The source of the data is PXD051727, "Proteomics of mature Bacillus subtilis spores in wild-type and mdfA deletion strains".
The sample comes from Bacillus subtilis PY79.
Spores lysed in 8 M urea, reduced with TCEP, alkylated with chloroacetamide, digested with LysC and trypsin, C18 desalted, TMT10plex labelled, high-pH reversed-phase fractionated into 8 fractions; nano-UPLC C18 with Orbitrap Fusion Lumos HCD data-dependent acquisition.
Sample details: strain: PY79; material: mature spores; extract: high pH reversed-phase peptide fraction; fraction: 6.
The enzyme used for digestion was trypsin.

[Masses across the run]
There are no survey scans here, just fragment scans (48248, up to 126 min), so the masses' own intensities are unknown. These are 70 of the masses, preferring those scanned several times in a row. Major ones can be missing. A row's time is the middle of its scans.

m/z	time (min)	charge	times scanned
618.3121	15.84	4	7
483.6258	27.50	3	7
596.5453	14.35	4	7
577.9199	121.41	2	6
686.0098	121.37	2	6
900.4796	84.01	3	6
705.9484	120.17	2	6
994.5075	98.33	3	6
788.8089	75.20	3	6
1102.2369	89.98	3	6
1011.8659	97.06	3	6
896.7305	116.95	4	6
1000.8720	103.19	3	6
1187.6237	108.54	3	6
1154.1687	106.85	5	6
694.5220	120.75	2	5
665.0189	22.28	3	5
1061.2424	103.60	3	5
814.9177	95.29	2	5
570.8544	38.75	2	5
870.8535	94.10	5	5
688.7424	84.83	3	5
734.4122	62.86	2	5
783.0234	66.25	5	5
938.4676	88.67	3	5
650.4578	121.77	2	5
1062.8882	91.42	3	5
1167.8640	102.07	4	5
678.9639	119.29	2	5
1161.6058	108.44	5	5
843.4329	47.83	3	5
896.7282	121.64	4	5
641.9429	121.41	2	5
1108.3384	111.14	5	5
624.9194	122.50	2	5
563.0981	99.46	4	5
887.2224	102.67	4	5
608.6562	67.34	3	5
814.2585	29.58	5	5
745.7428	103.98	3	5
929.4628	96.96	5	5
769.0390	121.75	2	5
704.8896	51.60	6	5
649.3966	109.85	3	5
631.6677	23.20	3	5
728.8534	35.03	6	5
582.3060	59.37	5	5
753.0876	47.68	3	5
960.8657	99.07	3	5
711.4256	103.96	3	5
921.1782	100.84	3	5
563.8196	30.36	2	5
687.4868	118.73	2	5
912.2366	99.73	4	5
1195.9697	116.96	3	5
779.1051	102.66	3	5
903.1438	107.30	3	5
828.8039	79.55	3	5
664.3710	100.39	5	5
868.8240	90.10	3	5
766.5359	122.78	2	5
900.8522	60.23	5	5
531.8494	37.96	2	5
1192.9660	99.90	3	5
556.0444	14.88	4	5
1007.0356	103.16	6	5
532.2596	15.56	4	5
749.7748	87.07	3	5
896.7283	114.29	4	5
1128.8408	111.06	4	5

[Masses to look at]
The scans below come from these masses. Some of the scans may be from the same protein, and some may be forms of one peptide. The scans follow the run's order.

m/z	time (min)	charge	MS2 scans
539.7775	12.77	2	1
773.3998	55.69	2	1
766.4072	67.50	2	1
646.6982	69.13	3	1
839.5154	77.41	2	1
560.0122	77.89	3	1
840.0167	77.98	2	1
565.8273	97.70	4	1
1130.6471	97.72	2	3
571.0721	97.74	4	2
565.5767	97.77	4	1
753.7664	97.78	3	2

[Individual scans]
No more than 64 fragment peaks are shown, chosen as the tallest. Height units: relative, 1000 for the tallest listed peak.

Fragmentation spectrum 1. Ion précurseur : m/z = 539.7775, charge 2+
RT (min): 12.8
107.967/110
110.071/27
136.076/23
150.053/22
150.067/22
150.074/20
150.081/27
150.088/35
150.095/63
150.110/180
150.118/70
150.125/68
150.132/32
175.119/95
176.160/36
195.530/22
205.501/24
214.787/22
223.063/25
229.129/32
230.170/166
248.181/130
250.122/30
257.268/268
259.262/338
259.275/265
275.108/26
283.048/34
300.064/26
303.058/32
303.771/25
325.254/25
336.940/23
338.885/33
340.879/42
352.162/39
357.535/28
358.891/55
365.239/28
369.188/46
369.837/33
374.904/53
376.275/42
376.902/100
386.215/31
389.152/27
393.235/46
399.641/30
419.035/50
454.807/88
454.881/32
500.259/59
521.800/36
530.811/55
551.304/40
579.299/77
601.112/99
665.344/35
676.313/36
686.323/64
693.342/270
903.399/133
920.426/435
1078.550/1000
Proposed sequence: [TMT6plex]-YGENPNR
ID confidence: very likely
Source protein: Glycine--tRNA ligase alpha subunit (glyQ, P54380)
Assignments:
107.967/110 ?
110.071/27 ?
136.076/23 Imm-Y
150.053/22 ?
150.067/22 ?
150.074/20 ?
150.081/27 ?
150.088/35 ?
150.095/63 ?
150.110/180 ?
150.118/70 ?
150.125/68 ?
150.132/32 ?
175.119/95 y1
176.160/36 ?
195.530/22 ?
205.501/24 ?
214.787/22 ?
223.063/25 ?
229.129/32 ?
230.170/166 whole tag
248.181/130 ?
250.122/30 ?
257.268/268 ?
259.262/338 ?
259.275/265 ?
275.108/26 ?
283.048/34 ?
300.064/26 ?
303.058/32 ?
303.771/25 ?
325.254/25 ?
336.940/23 ?
338.885/33 ?
340.879/42 ?
352.162/39 ?
357.535/28 ?
358.891/55 ?
365.239/28 a1
369.188/46 y3-NH3
369.837/33 ?
374.904/53 ?
376.275/42 ?
376.902/100 ?
386.215/31 y3
389.152/27 ?
393.235/46 b1
399.641/30 ?
419.035/50 ?
454.807/88 ?
454.881/32 ?
500.259/59 y4
521.800/36 ?
530.811/55 ?
551.304/40 a3
579.299/77 b3
601.112/99 ?
665.344/35 a4
676.313/36 b4-NH3
686.323/64 y6
693.342/270 b4
903.399/133 ?
920.426/435 ?
1078.550/1000 prec

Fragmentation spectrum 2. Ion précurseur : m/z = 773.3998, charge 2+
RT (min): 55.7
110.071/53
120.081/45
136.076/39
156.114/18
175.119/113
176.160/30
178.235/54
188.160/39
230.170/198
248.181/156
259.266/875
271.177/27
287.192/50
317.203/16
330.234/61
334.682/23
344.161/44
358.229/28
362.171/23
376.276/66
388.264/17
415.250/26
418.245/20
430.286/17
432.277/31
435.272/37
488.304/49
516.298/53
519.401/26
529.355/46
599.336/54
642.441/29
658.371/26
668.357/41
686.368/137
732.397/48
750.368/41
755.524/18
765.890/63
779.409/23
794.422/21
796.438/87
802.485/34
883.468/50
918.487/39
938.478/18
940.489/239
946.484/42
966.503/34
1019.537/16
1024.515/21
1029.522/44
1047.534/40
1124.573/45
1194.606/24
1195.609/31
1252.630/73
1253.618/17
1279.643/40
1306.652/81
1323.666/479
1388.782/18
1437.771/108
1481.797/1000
Proposed sequence: [TMT6plex]-GAGTM[Oxidation]SPYTFLR
ID confidence: very likely
Source protein: Glycine--tRNA ligase alpha subunit (glyQ, P54380)
Assignments:
110.071/53 ?
120.081/45 Imm-F
136.076/39 Imm-Y
156.114/18 ?
175.119/113 y1
176.160/30 ?
178.235/54 ?
188.160/39 ?
230.170/198 whole tag
248.181/156 ?
259.266/875 ?
271.177/27 y2-NH3
287.192/50 b1
317.203/16 ?
330.234/61 a2
334.682/23 ?
344.161/44 ?
358.229/28 b2
362.171/23 ?
376.276/66 ?
388.264/17 ?
415.250/26 b3
418.245/20 y3-NH3
430.286/17 ?
432.277/31 ?
435.272/37 y3
488.304/49 a4
516.298/53 b4
519.401/26 ?
529.355/46 ?
599.336/54 b5-CH4SO
642.441/29 ?
658.371/26 ?
668.357/41 ?
686.368/137 b6-CH4SO
732.397/48 ?
750.368/41 b6
755.524/18 ?
765.890/63 ?
779.409/23 y6-NH3
794.422/21 ?
796.438/87 y6
802.485/34 ?
883.468/50 y7
918.487/39 ?
938.478/18 ?
940.489/239 ?
946.484/42 b8-CH4SO
966.503/34 y8-CH4SO
1019.537/16 ?
1024.515/21 ?
1029.522/44 ?
1047.534/40 b9-CH4SO
1124.573/45 y10-CH4SO
1194.606/24 b10-CH4SO
1195.609/31 y11-CH4SO
1252.630/73 ?
1253.618/17 ?
1279.643/40 ?
1306.652/81 ?
1323.666/479 ?
1388.782/18 ?
1437.771/108 ?
1481.797/1000 ?

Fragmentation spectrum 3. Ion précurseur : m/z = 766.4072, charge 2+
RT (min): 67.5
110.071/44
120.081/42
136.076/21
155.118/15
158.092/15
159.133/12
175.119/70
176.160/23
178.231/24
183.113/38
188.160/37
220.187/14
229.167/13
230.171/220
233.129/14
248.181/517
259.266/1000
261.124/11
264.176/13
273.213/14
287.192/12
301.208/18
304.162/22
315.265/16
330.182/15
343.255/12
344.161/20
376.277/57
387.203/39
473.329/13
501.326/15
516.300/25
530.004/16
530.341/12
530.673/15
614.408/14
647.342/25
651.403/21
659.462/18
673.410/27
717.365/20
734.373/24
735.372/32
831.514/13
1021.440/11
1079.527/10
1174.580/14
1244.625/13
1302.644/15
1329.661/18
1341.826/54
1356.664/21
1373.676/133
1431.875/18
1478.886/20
Proposed sequence: [TMT6plex]-GAGTMSPYTFLR via the M+2 peak
ID confidence: likely
Source protein: Glycine--tRNA ligase alpha subunit (glyQ, P54380), if the peptide is right
Assignments:
110.071/44 ?
120.081/42 Imm-F
136.076/21 Imm-Y
155.118/15 ?
158.092/15 y1-NH3
159.133/12 ?
175.119/70 y1
176.160/23 ?
178.231/24 ?
183.113/38 ?
188.160/37 ?
220.187/14 ?
229.167/13 ?
230.171/220 whole tag
233.129/14 ?
248.181/517 ?
259.266/1000 ?
261.124/11 ?
264.176/13 ?
273.213/14 ?
287.192/12 b1
301.208/18 ?
304.162/22 ?
315.265/16 ?
330.182/15 ?
343.255/12 ?
344.161/20 ?
376.277/57 ?
387.203/39 ?
473.329/13 ?
501.326/15 ?
516.300/25 b4
530.004/16 ?
530.341/12 ?
530.673/15 ?
614.408/14 ?
647.342/25 b5
651.403/21 ?
659.462/18 ?
673.410/27 ?
717.365/20 ?
734.373/24 b6
735.372/32 b6 isotope
831.514/13 ?
1021.440/11 ?
1079.527/10 ?
1174.580/14 ?
1244.625/13 ?
1302.644/15 ?
1329.661/18 ?
1341.826/54 ?
1356.664/21 ?
1373.676/133 ?
1431.875/18 ?
1478.886/20 ?

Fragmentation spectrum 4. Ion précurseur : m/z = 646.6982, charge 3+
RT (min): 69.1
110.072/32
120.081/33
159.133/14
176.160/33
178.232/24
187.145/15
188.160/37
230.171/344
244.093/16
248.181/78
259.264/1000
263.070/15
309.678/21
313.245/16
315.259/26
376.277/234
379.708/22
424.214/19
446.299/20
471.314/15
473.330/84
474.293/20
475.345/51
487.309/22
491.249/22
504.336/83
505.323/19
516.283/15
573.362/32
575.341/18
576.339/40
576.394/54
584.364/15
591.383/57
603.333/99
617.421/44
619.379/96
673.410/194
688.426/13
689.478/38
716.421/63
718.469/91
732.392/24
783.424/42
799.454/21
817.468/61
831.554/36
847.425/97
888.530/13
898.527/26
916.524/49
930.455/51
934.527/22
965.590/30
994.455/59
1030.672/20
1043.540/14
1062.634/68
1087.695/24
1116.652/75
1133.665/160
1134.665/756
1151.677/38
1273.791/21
Proposed sequence: [TMT6plex]-M[Oxidation]NIQDM[Oxidation]ILTLQK[TMT6plex]
ID confidence: near certain
Source protein: Glycine--tRNA ligase alpha subunit (glyQ, P54380)
Assignments:
110.072/32 ?
120.081/33 ?
159.133/14 ?
176.160/33 ?
178.232/24 ?
187.145/15 ?
188.160/37 ?
230.171/344 whole tag
244.093/16 ?
248.181/78 ?
259.264/1000 ?
263.070/15 ?
309.678/21 ?
313.245/16 ?
315.259/26 ?
376.277/234 y1
379.708/22 ?
424.214/19 ?
446.299/20 ?
471.314/15 ?
473.330/84 ?
474.293/20 ?
475.345/51 ?
487.309/22 y2-NH3
491.249/22 b2
504.336/83 y2
505.323/19 ?
516.283/15 ?
573.362/32 ?
575.341/18 ?
576.339/40 a3
576.394/54 ?
584.364/15 ?
591.383/57 ?
603.333/99 ?
617.421/44 y3
619.379/96 ?
673.410/194 ?
688.426/13 ?
689.478/38 ?
716.421/63 ?
718.469/91 y4
732.392/24 b4
783.424/42 b5-CH4SO
799.454/21 ?
817.468/61 ?
831.554/36 y5
847.425/97 b5
888.530/13 ?
898.527/26 ?
916.524/49 ?
930.455/51 b6-CH4SO
934.527/22 ?
965.590/30 ?
994.455/59 b6
1030.672/20 ?
1043.540/14 b7-CH4SO
1062.634/68 ?
1087.695/24 ?
1116.652/75 ?
1133.665/160 ?
1134.665/756 ?
1151.677/38 ?
1273.791/21 ?

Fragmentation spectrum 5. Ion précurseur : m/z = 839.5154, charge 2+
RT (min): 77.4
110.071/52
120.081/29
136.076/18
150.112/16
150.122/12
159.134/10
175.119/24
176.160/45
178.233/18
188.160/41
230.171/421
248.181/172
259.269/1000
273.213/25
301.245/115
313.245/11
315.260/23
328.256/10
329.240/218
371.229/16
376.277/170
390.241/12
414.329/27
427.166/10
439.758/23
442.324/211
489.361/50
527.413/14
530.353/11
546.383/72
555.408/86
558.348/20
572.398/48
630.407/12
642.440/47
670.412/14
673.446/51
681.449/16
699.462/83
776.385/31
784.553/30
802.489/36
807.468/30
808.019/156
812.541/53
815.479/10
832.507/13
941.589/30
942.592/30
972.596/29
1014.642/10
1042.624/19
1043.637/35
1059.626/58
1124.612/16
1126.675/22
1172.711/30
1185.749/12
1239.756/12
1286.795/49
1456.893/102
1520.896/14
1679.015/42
Proposed sequence: [TMT6plex]-VLISGIETM[Oxidation]IK[TMT6plex]
ID confidence: near certain
Source protein: Immunity protein WapI (wapI, Q07836)
Assignments:
110.071/52 ?
120.081/29 ?
136.076/18 ?
150.112/16 ?
150.122/12 ?
159.134/10 ?
175.119/24 ?
176.160/45 ?
178.233/18 ?
188.160/41 ?
230.171/421 whole tag
248.181/172 ?
259.269/1000 ?
273.213/25 ?
301.245/115 a1
313.245/11 ?
315.260/23 ?
328.256/10 ?
329.240/218 b1
371.229/16 internal LISG
376.277/170 y1
390.241/12 ?
414.329/27 a2
427.166/10 ?
439.758/23 ?
442.324/211 b2
489.361/50 y2
527.413/14 a3
530.353/11 ?
546.383/72 ?
555.408/86 b3
558.348/20 ?
572.398/48 y3-CH4SO
630.407/12 ?
642.440/47 b4
670.412/14 ?
673.446/51 y4-CH4SO
681.449/16 b5-H2O
699.462/83 b5
776.385/31 ?
784.553/30 a6
802.489/36 y5-CH4SO
807.468/30 ?
808.019/156 ?
812.541/53 b6
815.479/10 ?
832.507/13 ?
941.589/30 b7
942.592/30 b7 isotope
972.596/29 y7-CH4SO
1014.642/10 ?
1042.624/19 ?
1043.637/35 ?
1059.626/58 y8-CH4SO
1124.612/16 ?
1126.675/22 ?
1172.711/30 y9-CH4SO
1185.749/12 ?
1239.756/12 ?
1286.795/49 ?
1456.893/102 ?
1520.896/14 ?
1679.015/42 ?

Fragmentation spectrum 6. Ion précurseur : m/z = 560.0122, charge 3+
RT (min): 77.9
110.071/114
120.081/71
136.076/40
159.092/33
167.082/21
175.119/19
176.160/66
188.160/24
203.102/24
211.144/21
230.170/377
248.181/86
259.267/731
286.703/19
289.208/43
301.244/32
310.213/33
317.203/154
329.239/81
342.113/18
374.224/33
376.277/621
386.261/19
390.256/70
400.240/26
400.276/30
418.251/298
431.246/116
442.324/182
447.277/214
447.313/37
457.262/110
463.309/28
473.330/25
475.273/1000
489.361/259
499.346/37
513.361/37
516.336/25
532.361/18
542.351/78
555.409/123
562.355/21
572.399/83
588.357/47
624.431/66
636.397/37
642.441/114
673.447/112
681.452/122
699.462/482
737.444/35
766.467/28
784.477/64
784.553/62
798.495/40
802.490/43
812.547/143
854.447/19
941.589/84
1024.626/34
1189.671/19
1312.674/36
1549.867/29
The same neutral mass as scan 5, in a different charge state and at about the same time. Recurring here: that scan's b2, b3, b4, b5, b6, b7, y1 and y2.
Proposed sequence: [TMT6plex]-VLISGIETM[Oxidation]IK[TMT6plex]
ID confidence: near certain
Source protein: Immunity protein WapI (wapI, Q07836)
Assignments:
110.071/114 ?
120.081/71 ?
136.076/40 ?
159.092/33 ?
167.082/21 ?
175.119/19 ?
176.160/66 ?
188.160/24 ?
203.102/24 ?
211.144/21 ?
230.170/377 whole tag
248.181/86 ?
259.267/731 ?
286.703/19 ?
289.208/43 ?
301.244/32 a1
310.213/33 ?
317.203/154 ?
329.239/81 b1
342.113/18 ?
374.224/33 ?
376.277/621 y1
386.261/19 ?
390.256/70 ?
400.240/26 ?
400.276/30 ?
418.251/298 ?
431.246/116 ?
442.324/182 b2
447.277/214 ?
447.313/37 ?
457.262/110 ?
463.309/28 ?
473.330/25 ?
475.273/1000 ?
489.361/259 y2
499.346/37 ?
513.361/37 ?
516.336/25 ?
532.361/18 ?
542.351/78 ?
555.409/123 b3
562.355/21 ?
572.399/83 y3-CH4SO
588.357/47 ?
624.431/66 b4-H2O
636.397/37 y3
642.441/114 b4
673.447/112 y4-CH4SO
681.452/122 b5-H2O
699.462/482 b5
737.444/35 y4
766.467/28 ?
784.477/64 ?
784.553/62 a6
798.495/40 ?
802.490/43 y5-CH4SO
812.547/143 b6
854.447/19 ?
941.589/84 b7
1024.626/34 b8-H2O
1189.671/19 b9
1312.674/36 ?
1549.867/29 ?

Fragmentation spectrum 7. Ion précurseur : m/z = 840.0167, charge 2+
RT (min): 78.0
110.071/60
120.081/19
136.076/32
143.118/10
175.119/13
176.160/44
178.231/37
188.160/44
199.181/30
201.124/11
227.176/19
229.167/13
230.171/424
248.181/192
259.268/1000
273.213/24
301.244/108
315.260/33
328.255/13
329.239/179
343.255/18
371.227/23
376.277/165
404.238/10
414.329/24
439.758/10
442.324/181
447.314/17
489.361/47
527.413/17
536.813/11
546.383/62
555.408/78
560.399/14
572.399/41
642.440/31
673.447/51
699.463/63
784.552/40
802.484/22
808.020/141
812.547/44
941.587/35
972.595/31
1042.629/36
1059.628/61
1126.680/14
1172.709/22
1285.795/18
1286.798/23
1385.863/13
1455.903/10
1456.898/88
Proposed sequence: [TMT6plex]-VLISGIETM[Oxidation]IK[TMT6plex] via the M+1 peak
ID confidence: near certain
Source protein: Immunity protein WapI (wapI, Q07836)
Assignments:
110.071/60 ?
120.081/19 ?
136.076/32 ?
143.118/10 ?
175.119/13 ?
176.160/44 ?
178.231/37 ?
188.160/44 ?
199.181/30 ?
201.124/11 ?
227.176/19 ?
229.167/13 ?
230.171/424 whole tag
248.181/192 ?
259.268/1000 ?
273.213/24 ?
301.244/108 a1
315.260/33 ?
328.255/13 ?
329.239/179 b1
343.255/18 ?
371.227/23 internal LISG
376.277/165 y1
404.238/10 ?
414.329/24 a2
439.758/10 ?
442.324/181 b2
447.314/17 ?
489.361/47 y2
527.413/17 a3
536.813/11 ?
546.383/62 ?
555.408/78 b3
560.399/14 ?
572.399/41 y3-CH4SO
642.440/31 b4
673.447/51 y4-CH4SO
699.463/63 b5
784.552/40 a6
802.484/22 y5-CH4SO
808.020/141 ?
812.547/44 b6
941.587/35 b7
972.595/31 y7-CH4SO
1042.629/36 b8
1059.628/61 y8-CH4SO
1126.680/14 ?
1172.709/22 y9-CH4SO
1285.795/18 y10-CH4SO
1286.798/23 y10-CH4SO isotope
1385.863/13 ?
1455.903/10 ?
1456.898/88 ?

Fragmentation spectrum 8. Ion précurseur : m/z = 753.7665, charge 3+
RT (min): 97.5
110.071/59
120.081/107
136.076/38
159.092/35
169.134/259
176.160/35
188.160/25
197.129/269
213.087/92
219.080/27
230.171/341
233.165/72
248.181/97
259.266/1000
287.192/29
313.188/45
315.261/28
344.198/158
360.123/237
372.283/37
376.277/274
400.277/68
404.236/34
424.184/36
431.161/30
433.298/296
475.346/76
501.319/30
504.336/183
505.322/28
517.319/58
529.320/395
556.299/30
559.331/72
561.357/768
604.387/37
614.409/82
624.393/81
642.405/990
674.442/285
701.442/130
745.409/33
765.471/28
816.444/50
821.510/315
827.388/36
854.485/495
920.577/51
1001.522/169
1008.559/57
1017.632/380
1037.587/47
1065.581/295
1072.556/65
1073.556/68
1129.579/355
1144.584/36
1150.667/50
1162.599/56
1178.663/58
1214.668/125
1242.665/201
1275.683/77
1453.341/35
Proposed sequence: [TMT6plex]-GIELPDM[Oxidation]AGLPVFIGAGK[TMT6plex]
ID confidence: near certain
Source protein: Putative hydrolase MhqD (mhqD, O34842)
Assignments:
110.071/59 ?
120.081/107 Imm-F
136.076/38 ?
159.092/35 ?
169.134/259 internal PV-CO
176.160/35 ?
188.160/25 ?
197.129/269 internal PV
213.087/92 internal PD
219.080/27 internal M[Oxidation]A
230.171/341 whole tag
233.165/72 ?
248.181/97 ?
259.266/1000 ?
287.192/29 b1
313.188/45 ?
315.261/28 ?
344.198/158 internal PVF
360.123/237 internal PDM[Oxidation]
372.283/37 a2
376.277/274 y1
400.277/68 b2
404.236/34 ?
424.184/36 ?
431.161/30 internal PDM[Oxidation]A
433.298/296 y2
475.346/76 ?
501.319/30 ?
504.336/183 y3
505.322/28 ?
517.319/58 ?
529.320/395 b3
556.299/30 ?
559.331/72 ?
561.357/768 y4
604.387/37 ?
614.409/82 a4
624.393/81 b4-H2O
642.405/990 b4
674.442/285 y5
701.442/130 ?
745.409/33 ?
765.471/28 ?
816.444/50 ?
821.510/315 y6
827.388/36 ?
854.485/495 b6
920.577/51 y7
1001.522/169 b7
1008.559/57 b8-CH4SO
1017.632/380 y8
1037.587/47 ?
1065.581/295 b9-CH4SO
1072.556/65 b8
1073.556/68 b8 isotope
1129.579/355 b9
1144.584/36 ?
1150.667/50 ?
1162.599/56 ?
1178.663/58 b10-CH4SO
1214.668/125 a10
1242.665/201 b10
1275.683/77 ?
1453.341/35 ?

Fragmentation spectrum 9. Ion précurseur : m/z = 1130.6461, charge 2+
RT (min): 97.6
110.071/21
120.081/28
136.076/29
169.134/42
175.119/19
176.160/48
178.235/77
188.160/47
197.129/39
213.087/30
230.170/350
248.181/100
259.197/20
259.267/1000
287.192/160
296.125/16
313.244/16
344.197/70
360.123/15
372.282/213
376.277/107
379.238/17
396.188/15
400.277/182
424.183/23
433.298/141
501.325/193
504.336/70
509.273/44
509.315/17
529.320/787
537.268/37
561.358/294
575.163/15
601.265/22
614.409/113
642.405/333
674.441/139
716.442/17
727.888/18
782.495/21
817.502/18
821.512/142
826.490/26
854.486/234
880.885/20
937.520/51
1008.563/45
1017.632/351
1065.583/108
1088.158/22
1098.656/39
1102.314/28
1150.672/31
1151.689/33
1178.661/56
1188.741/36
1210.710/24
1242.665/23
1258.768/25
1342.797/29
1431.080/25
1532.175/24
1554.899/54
Proposed sequence: [TMT6plex]-GIELPDM[Oxidation]AGLPVFIGAGK[TMT6plex] via the M+1 peak
ID confidence: near certain
Source protein: Putative hydrolase MhqD (mhqD, O34842)
Assignments:
110.071/21 ?
120.081/28 Imm-F
136.076/29 ?
169.134/42 internal PV-CO
175.119/19 ?
176.160/48 ?
178.235/77 ?
188.160/47 ?
197.129/39 internal PV
213.087/30 internal PD
230.170/350 whole tag
248.181/100 ?
259.197/20 a1
259.267/1000 ?
287.192/160 b1
296.125/16 ?
313.244/16 ?
344.197/70 internal PVF
360.123/15 internal PDM[Oxidation]
372.282/213 a2
376.277/107 y1
379.238/17 ?
396.188/15 ?
400.277/182 b2
424.183/23 ?
433.298/141 y2
501.325/193 a3
504.336/70 y3
509.273/44 ?
509.315/17 ?
529.320/787 b3
537.268/37 ?
561.358/294 y4
575.163/15 ?
601.265/22 internal PDM[Oxidation]AGL
614.409/113 a4
642.405/333 b4
674.441/139 y5
716.442/17 ?
727.888/18 ?
782.495/21 ?
817.502/18 ?
821.512/142 y6
826.490/26 a6
854.486/234 b6
880.885/20 ?
937.520/51 b7-CH4SO
1008.563/45 b8-CH4SO
1017.632/351 y8
1065.583/108 b9-CH4SO
1088.158/22 ?
1098.656/39 ?
1102.314/28 ?
1150.672/31 ?
1151.689/33 ?
1178.661/56 b10-CH4SO
1188.741/36 ?
1210.710/24 ?
1242.665/23 b10
1258.768/25 y11
1342.797/29 ?
1431.080/25 ?
1532.175/24 ?
1554.899/54 ?

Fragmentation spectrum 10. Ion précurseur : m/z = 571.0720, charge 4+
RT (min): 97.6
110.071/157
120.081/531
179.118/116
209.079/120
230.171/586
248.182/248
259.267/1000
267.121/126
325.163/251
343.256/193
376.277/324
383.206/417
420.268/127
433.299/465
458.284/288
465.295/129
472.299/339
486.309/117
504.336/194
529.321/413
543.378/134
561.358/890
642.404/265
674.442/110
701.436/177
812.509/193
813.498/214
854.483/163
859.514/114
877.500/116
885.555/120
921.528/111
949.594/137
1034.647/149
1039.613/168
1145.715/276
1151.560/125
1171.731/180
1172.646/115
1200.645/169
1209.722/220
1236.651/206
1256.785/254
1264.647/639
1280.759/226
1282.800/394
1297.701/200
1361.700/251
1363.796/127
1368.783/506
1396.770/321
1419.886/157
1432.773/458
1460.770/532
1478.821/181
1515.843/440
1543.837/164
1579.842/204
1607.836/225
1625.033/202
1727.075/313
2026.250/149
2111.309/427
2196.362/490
Proposed sequence: unidentified

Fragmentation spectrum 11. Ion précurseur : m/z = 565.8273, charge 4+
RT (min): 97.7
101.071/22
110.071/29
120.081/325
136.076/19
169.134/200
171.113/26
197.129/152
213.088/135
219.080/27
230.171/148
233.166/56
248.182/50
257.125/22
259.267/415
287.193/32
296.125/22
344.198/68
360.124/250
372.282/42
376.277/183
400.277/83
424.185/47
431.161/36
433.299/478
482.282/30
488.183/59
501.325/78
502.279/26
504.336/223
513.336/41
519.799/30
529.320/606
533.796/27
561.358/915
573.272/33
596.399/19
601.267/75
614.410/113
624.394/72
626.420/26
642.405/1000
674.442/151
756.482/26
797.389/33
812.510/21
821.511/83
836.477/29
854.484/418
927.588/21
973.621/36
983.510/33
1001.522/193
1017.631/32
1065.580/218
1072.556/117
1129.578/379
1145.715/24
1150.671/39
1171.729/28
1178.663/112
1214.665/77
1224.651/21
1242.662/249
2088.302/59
Proposed sequence: [TMT6plex]-GIELPDM[Oxidation]AGLPVFIGAGK[TMT6plex] via the M+1 peak
ID confidence: near certain
Source protein: Putative hydrolase MhqD (mhqD, O34842)
Assignments:
101.071/22 ?
110.071/29 ?
120.081/325 Imm-F
136.076/19 ?
169.134/200 internal PV-CO
171.113/26 internal GL
197.129/152 internal PV
213.088/135 internal PD
219.080/27 internal M[Oxidation]A
230.171/148 whole tag
233.166/56 ?
248.182/50 ?
257.125/22 ?
259.267/415 ?
287.193/32 b1
296.125/22 ?
344.198/68 internal PVF
360.124/250 internal PDM[Oxidation]
372.282/42 a2
376.277/183 y1
400.277/83 b2
424.185/47 ?
431.161/36 internal PDM[Oxidation]A
433.299/478 y2
482.282/30 ?
488.183/59 internal PDM[Oxidation]AG
501.325/78 a3
502.279/26 ?
504.336/223 y3
513.336/41 ?
519.799/30 ?
529.320/606 b3
533.796/27 ?
561.358/915 y4
573.272/33 ?
596.399/19 ?
601.267/75 internal PDM[Oxidation]AGL
614.410/113 a4
624.394/72 b4-H2O
626.420/26 ?
642.405/1000 b4
674.442/151 y5
756.482/26 ?
797.389/33 ?
812.510/21 ?
821.511/83 y6
836.477/29 b6-H2O
854.484/418 b6
927.588/21 ?
973.621/36 ?
983.510/33 b7-H2O
1001.522/193 b7
1017.631/32 y8
1065.580/218 b9-CH4SO
1072.556/117 b8
1129.578/379 b9
1145.715/24 ?
1150.671/39 ?
1171.729/28 ?
1178.663/112 b10-CH4SO
1214.665/77 a10
1224.651/21 b10-H2O
1242.662/249 b10
2088.302/59 ?

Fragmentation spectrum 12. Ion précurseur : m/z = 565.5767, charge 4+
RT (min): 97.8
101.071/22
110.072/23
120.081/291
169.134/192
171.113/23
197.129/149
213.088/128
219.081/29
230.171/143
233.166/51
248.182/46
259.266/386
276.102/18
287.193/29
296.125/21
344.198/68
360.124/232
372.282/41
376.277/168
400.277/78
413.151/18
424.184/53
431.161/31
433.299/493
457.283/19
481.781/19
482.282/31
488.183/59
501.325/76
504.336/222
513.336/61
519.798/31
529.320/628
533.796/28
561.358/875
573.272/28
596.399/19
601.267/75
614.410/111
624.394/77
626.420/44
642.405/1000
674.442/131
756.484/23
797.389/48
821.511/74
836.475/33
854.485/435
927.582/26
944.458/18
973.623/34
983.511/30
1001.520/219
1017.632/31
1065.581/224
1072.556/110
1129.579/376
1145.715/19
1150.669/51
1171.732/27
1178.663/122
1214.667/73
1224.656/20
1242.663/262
The same neutral mass as scan 8, at another charge and at about the same time. Shared peaks include scan 8's b10, y1, y2, y3, y4, y5, y6 and y8.
Proposed sequence: [TMT6plex]-GIELPDM[Oxidation]AGLPVFIGAGK[TMT6plex]
ID confidence: near certain
Source protein: Putative hydrolase MhqD (mhqD, O34842)
Assignments:
101.071/22 ?
110.072/23 ?
120.081/291 Imm-F
169.134/192 internal PV-CO
171.113/23 internal GL
197.129/149 internal PV
213.088/128 internal PD
219.081/29 internal M[Oxidation]A
230.171/143 whole tag
233.166/51 ?
248.182/46 ?
259.266/386 ?
276.102/18 internal M[Oxidation]AG
287.193/29 b1
296.125/21 ?
344.198/68 internal PVF
360.124/232 internal PDM[Oxidation]
372.282/41 a2
376.277/168 y1
400.277/78 b2
413.151/18 ?
424.184/53 ?
431.161/31 internal PDM[Oxidation]A
433.299/493 y2
457.283/19 internal LPVF
481.781/19 ?
482.282/31 ?
488.183/59 internal PDM[Oxidation]AG
501.325/76 a3
504.336/222 y3
513.336/61 ?
519.798/31 ?
529.320/628 b3
533.796/28 ?
561.358/875 y4
573.272/28 ?
596.399/19 ?
601.267/75 internal PDM[Oxidation]AGL
614.410/111 a4
624.394/77 b4-H2O
626.420/44 ?
642.405/1000 b4
674.442/131 y5
756.484/23 ?
797.389/48 ?
821.511/74 y6
836.475/33 b6-H2O
854.485/435 b6
927.582/26 ?
944.458/18 ?
973.623/34 ?
983.511/30 b7-H2O
1001.520/219 b7
1017.632/31 y8
1065.581/224 b9-CH4SO
1072.556/110 b8
1129.579/376 b9
1145.715/19 ?
1150.669/51 ?
1171.732/27 ?
1178.663/122 b10-CH4SO
1214.667/73 a10
1224.656/20 b10-H2O
1242.663/262 b10

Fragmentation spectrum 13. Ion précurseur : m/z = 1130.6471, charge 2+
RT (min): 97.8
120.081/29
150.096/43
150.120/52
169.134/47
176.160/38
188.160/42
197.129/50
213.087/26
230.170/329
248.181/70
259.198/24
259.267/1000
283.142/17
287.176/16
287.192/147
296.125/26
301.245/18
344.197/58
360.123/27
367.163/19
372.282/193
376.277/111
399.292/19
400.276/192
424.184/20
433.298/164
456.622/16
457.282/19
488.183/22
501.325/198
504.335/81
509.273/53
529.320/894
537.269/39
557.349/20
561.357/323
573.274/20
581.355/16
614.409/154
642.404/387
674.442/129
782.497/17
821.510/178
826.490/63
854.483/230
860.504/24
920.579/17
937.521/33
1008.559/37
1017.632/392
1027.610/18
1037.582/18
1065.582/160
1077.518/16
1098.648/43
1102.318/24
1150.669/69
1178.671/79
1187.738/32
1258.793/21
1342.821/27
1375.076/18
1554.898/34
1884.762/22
Proposed sequence: [TMT6plex]-GIELPDM[Oxidation]AGLPVFIGAGK[TMT6plex] via the M+1 peak
ID confidence: near certain
Source protein: Putative hydrolase MhqD (mhqD, O34842)
Assignments:
120.081/29 Imm-F
150.096/43 ?
150.120/52 ?
169.134/47 internal PV-CO
176.160/38 ?
188.160/42 ?
197.129/50 internal PV
213.087/26 internal PD
230.170/329 whole tag
248.181/70 ?
259.198/24 a1
259.267/1000 ?
283.142/17 ?
287.176/16 ?
287.192/147 b1
296.125/26 ?
301.245/18 ?
344.197/58 internal PVF
360.123/27 internal PDM[Oxidation]
367.163/19 ?
372.282/193 a2
376.277/111 y1
399.292/19 ?
400.276/192 b2
424.184/20 ?
433.298/164 y2
456.622/16 ?
457.282/19 internal LPVF
488.183/22 internal PDM[Oxidation]AG
501.325/198 a3
504.335/81 y3
509.273/53 ?
529.320/894 b3
537.269/39 ?
557.349/20 y9-NH3++
561.357/323 y4
573.274/20 ?
581.355/16 ?
614.409/154 a4
642.404/387 b4
674.442/129 y5
782.497/17 ?
821.510/178 y6
826.490/63 a6
854.483/230 b6
860.504/24 ?
920.579/17 y7
937.521/33 b7-CH4SO
1008.559/37 b8-CH4SO
1017.632/392 y8
1027.610/18 ?
1037.582/18 ?
1065.582/160 b9-CH4SO
1077.518/16 ?
1098.648/43 ?
1102.318/24 ?
1150.669/69 ?
1178.671/79 b10-CH4SO
1187.738/32 y10
1258.793/21 ?
1342.821/27 ?
1375.076/18 ?
1554.898/34 ?
1884.762/22 ?

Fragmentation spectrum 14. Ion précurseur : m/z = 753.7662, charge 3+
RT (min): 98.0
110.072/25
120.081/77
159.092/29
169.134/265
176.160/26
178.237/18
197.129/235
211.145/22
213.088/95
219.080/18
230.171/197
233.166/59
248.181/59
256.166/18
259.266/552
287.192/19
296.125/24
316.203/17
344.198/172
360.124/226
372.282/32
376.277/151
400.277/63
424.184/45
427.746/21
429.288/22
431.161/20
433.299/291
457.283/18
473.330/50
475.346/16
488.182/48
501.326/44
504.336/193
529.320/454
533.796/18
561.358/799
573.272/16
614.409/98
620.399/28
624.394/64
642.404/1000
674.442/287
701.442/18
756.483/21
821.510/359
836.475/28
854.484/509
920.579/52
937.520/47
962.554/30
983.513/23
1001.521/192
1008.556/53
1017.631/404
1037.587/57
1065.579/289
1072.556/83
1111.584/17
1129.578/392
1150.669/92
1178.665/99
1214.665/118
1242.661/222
The same precursor as scan 8. The peaks in common include scan 8's y1, y2, y3, y4, y5, y6, y7 and y8.
Proposed sequence: [TMT6plex]-GIELPDM[Oxidation]AGLPVFIGAGK[TMT6plex]
ID confidence: near certain
Source protein: Putative hydrolase MhqD (mhqD, O34842)
Assignments:
110.072/25 ?
120.081/77 Imm-F
159.092/29 ?
169.134/265 internal PV-CO
176.160/26 ?
178.237/18 ?
197.129/235 internal PV
211.145/22 internal LP
213.088/95 internal PD
219.080/18 internal M[Oxidation]A
230.171/197 whole tag
233.166/59 ?
248.181/59 ?
256.166/18 ?
259.266/552 ?
287.192/19 b1
296.125/24 ?
316.203/17 ?
344.198/172 internal PVF
360.124/226 internal PDM[Oxidation]
372.282/32 a2
376.277/151 y1
400.277/63 b2
424.184/45 ?
427.746/21 ?
429.288/22 ?
431.161/20 internal PDM[Oxidation]A
433.299/291 y2
457.283/18 internal LPVF
473.330/50 ?
475.346/16 ?
488.182/48 internal PDM[Oxidation]AG
501.326/44 a3
504.336/193 y3
529.320/454 b3
533.796/18 ?
561.358/799 y4
573.272/16 ?
614.409/98 a4
620.399/28 ?
624.394/64 b4-H2O
642.404/1000 b4
674.442/287 y5
701.442/18 ?
756.483/21 ?
821.510/359 y6
836.475/28 b6-H2O
854.484/509 b6
920.579/52 y7
937.520/47 b7-CH4SO
962.554/30 ?
983.513/23 b7-H2O
1001.521/192 b7
1008.556/53 b8-CH4SO
1017.631/404 y8
1037.587/57 ?
1065.579/289 b9-CH4SO
1072.556/83 b8
1111.584/17 ?
1129.578/392 b9
1150.669/92 ?
1178.665/99 b10-CH4SO
1214.665/118 a10
1242.661/222 b10

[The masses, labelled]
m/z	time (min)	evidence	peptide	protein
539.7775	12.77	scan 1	[TMT6plex]-YGENPNR	glyQ
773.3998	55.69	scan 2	[TMT6plex]-GAGTM[Oxidation]SPYTFLR	glyQ
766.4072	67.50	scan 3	[TMT6plex]-GAGTMSPYTFLR via the M+2 peak (uncertain)	glyQ, if the peptide is right
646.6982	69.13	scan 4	[TMT6plex]-M[Oxidation]NIQDM[Oxidation]ILTLQK[TMT6plex]	glyQ
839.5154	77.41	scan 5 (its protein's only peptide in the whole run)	[TMT6plex]-VLISGIETM[Oxidation]IK[TMT6plex]	wapI (rests on one peptide)
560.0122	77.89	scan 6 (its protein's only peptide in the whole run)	[TMT6plex]-VLISGIETM[Oxidation]IK[TMT6plex]	wapI (rests on one peptide)
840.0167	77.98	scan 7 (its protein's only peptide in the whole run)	[TMT6plex]-VLISGIETM[Oxidation]IK[TMT6plex] via the M+1 peak	wapI (rests on one peptide)
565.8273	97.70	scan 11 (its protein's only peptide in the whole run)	[TMT6plex]-GIELPDM[Oxidation]AGLPVFIGAGK[TMT6plex] via the M+1 peak	mhqD (rests on one peptide)
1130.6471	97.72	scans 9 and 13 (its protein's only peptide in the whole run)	[TMT6plex]-GIELPDM[Oxidation]AGLPVFIGAGK[TMT6plex] via the M+1 peak	mhqD (rests on one peptide)
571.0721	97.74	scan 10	unknown	-
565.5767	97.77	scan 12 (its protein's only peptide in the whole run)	[TMT6plex]-GIELPDM[Oxidation]AGLPVFIGAGK[TMT6plex]	mhqD (rests on one peptide)
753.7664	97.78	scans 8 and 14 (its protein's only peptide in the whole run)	[TMT6plex]-GIELPDM[Oxidation]AGLPVFIGAGK[TMT6plex]	mhqD (rests on one peptide)

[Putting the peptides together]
- Scans 1, 2 and 4: 3 peptides of Glycine--tRNA ligase alpha subunit (glyQ, P54380). These scans cover residues 1-12, 30-41 and 64-70 of its 295 residues. Scan 3 may belong here too.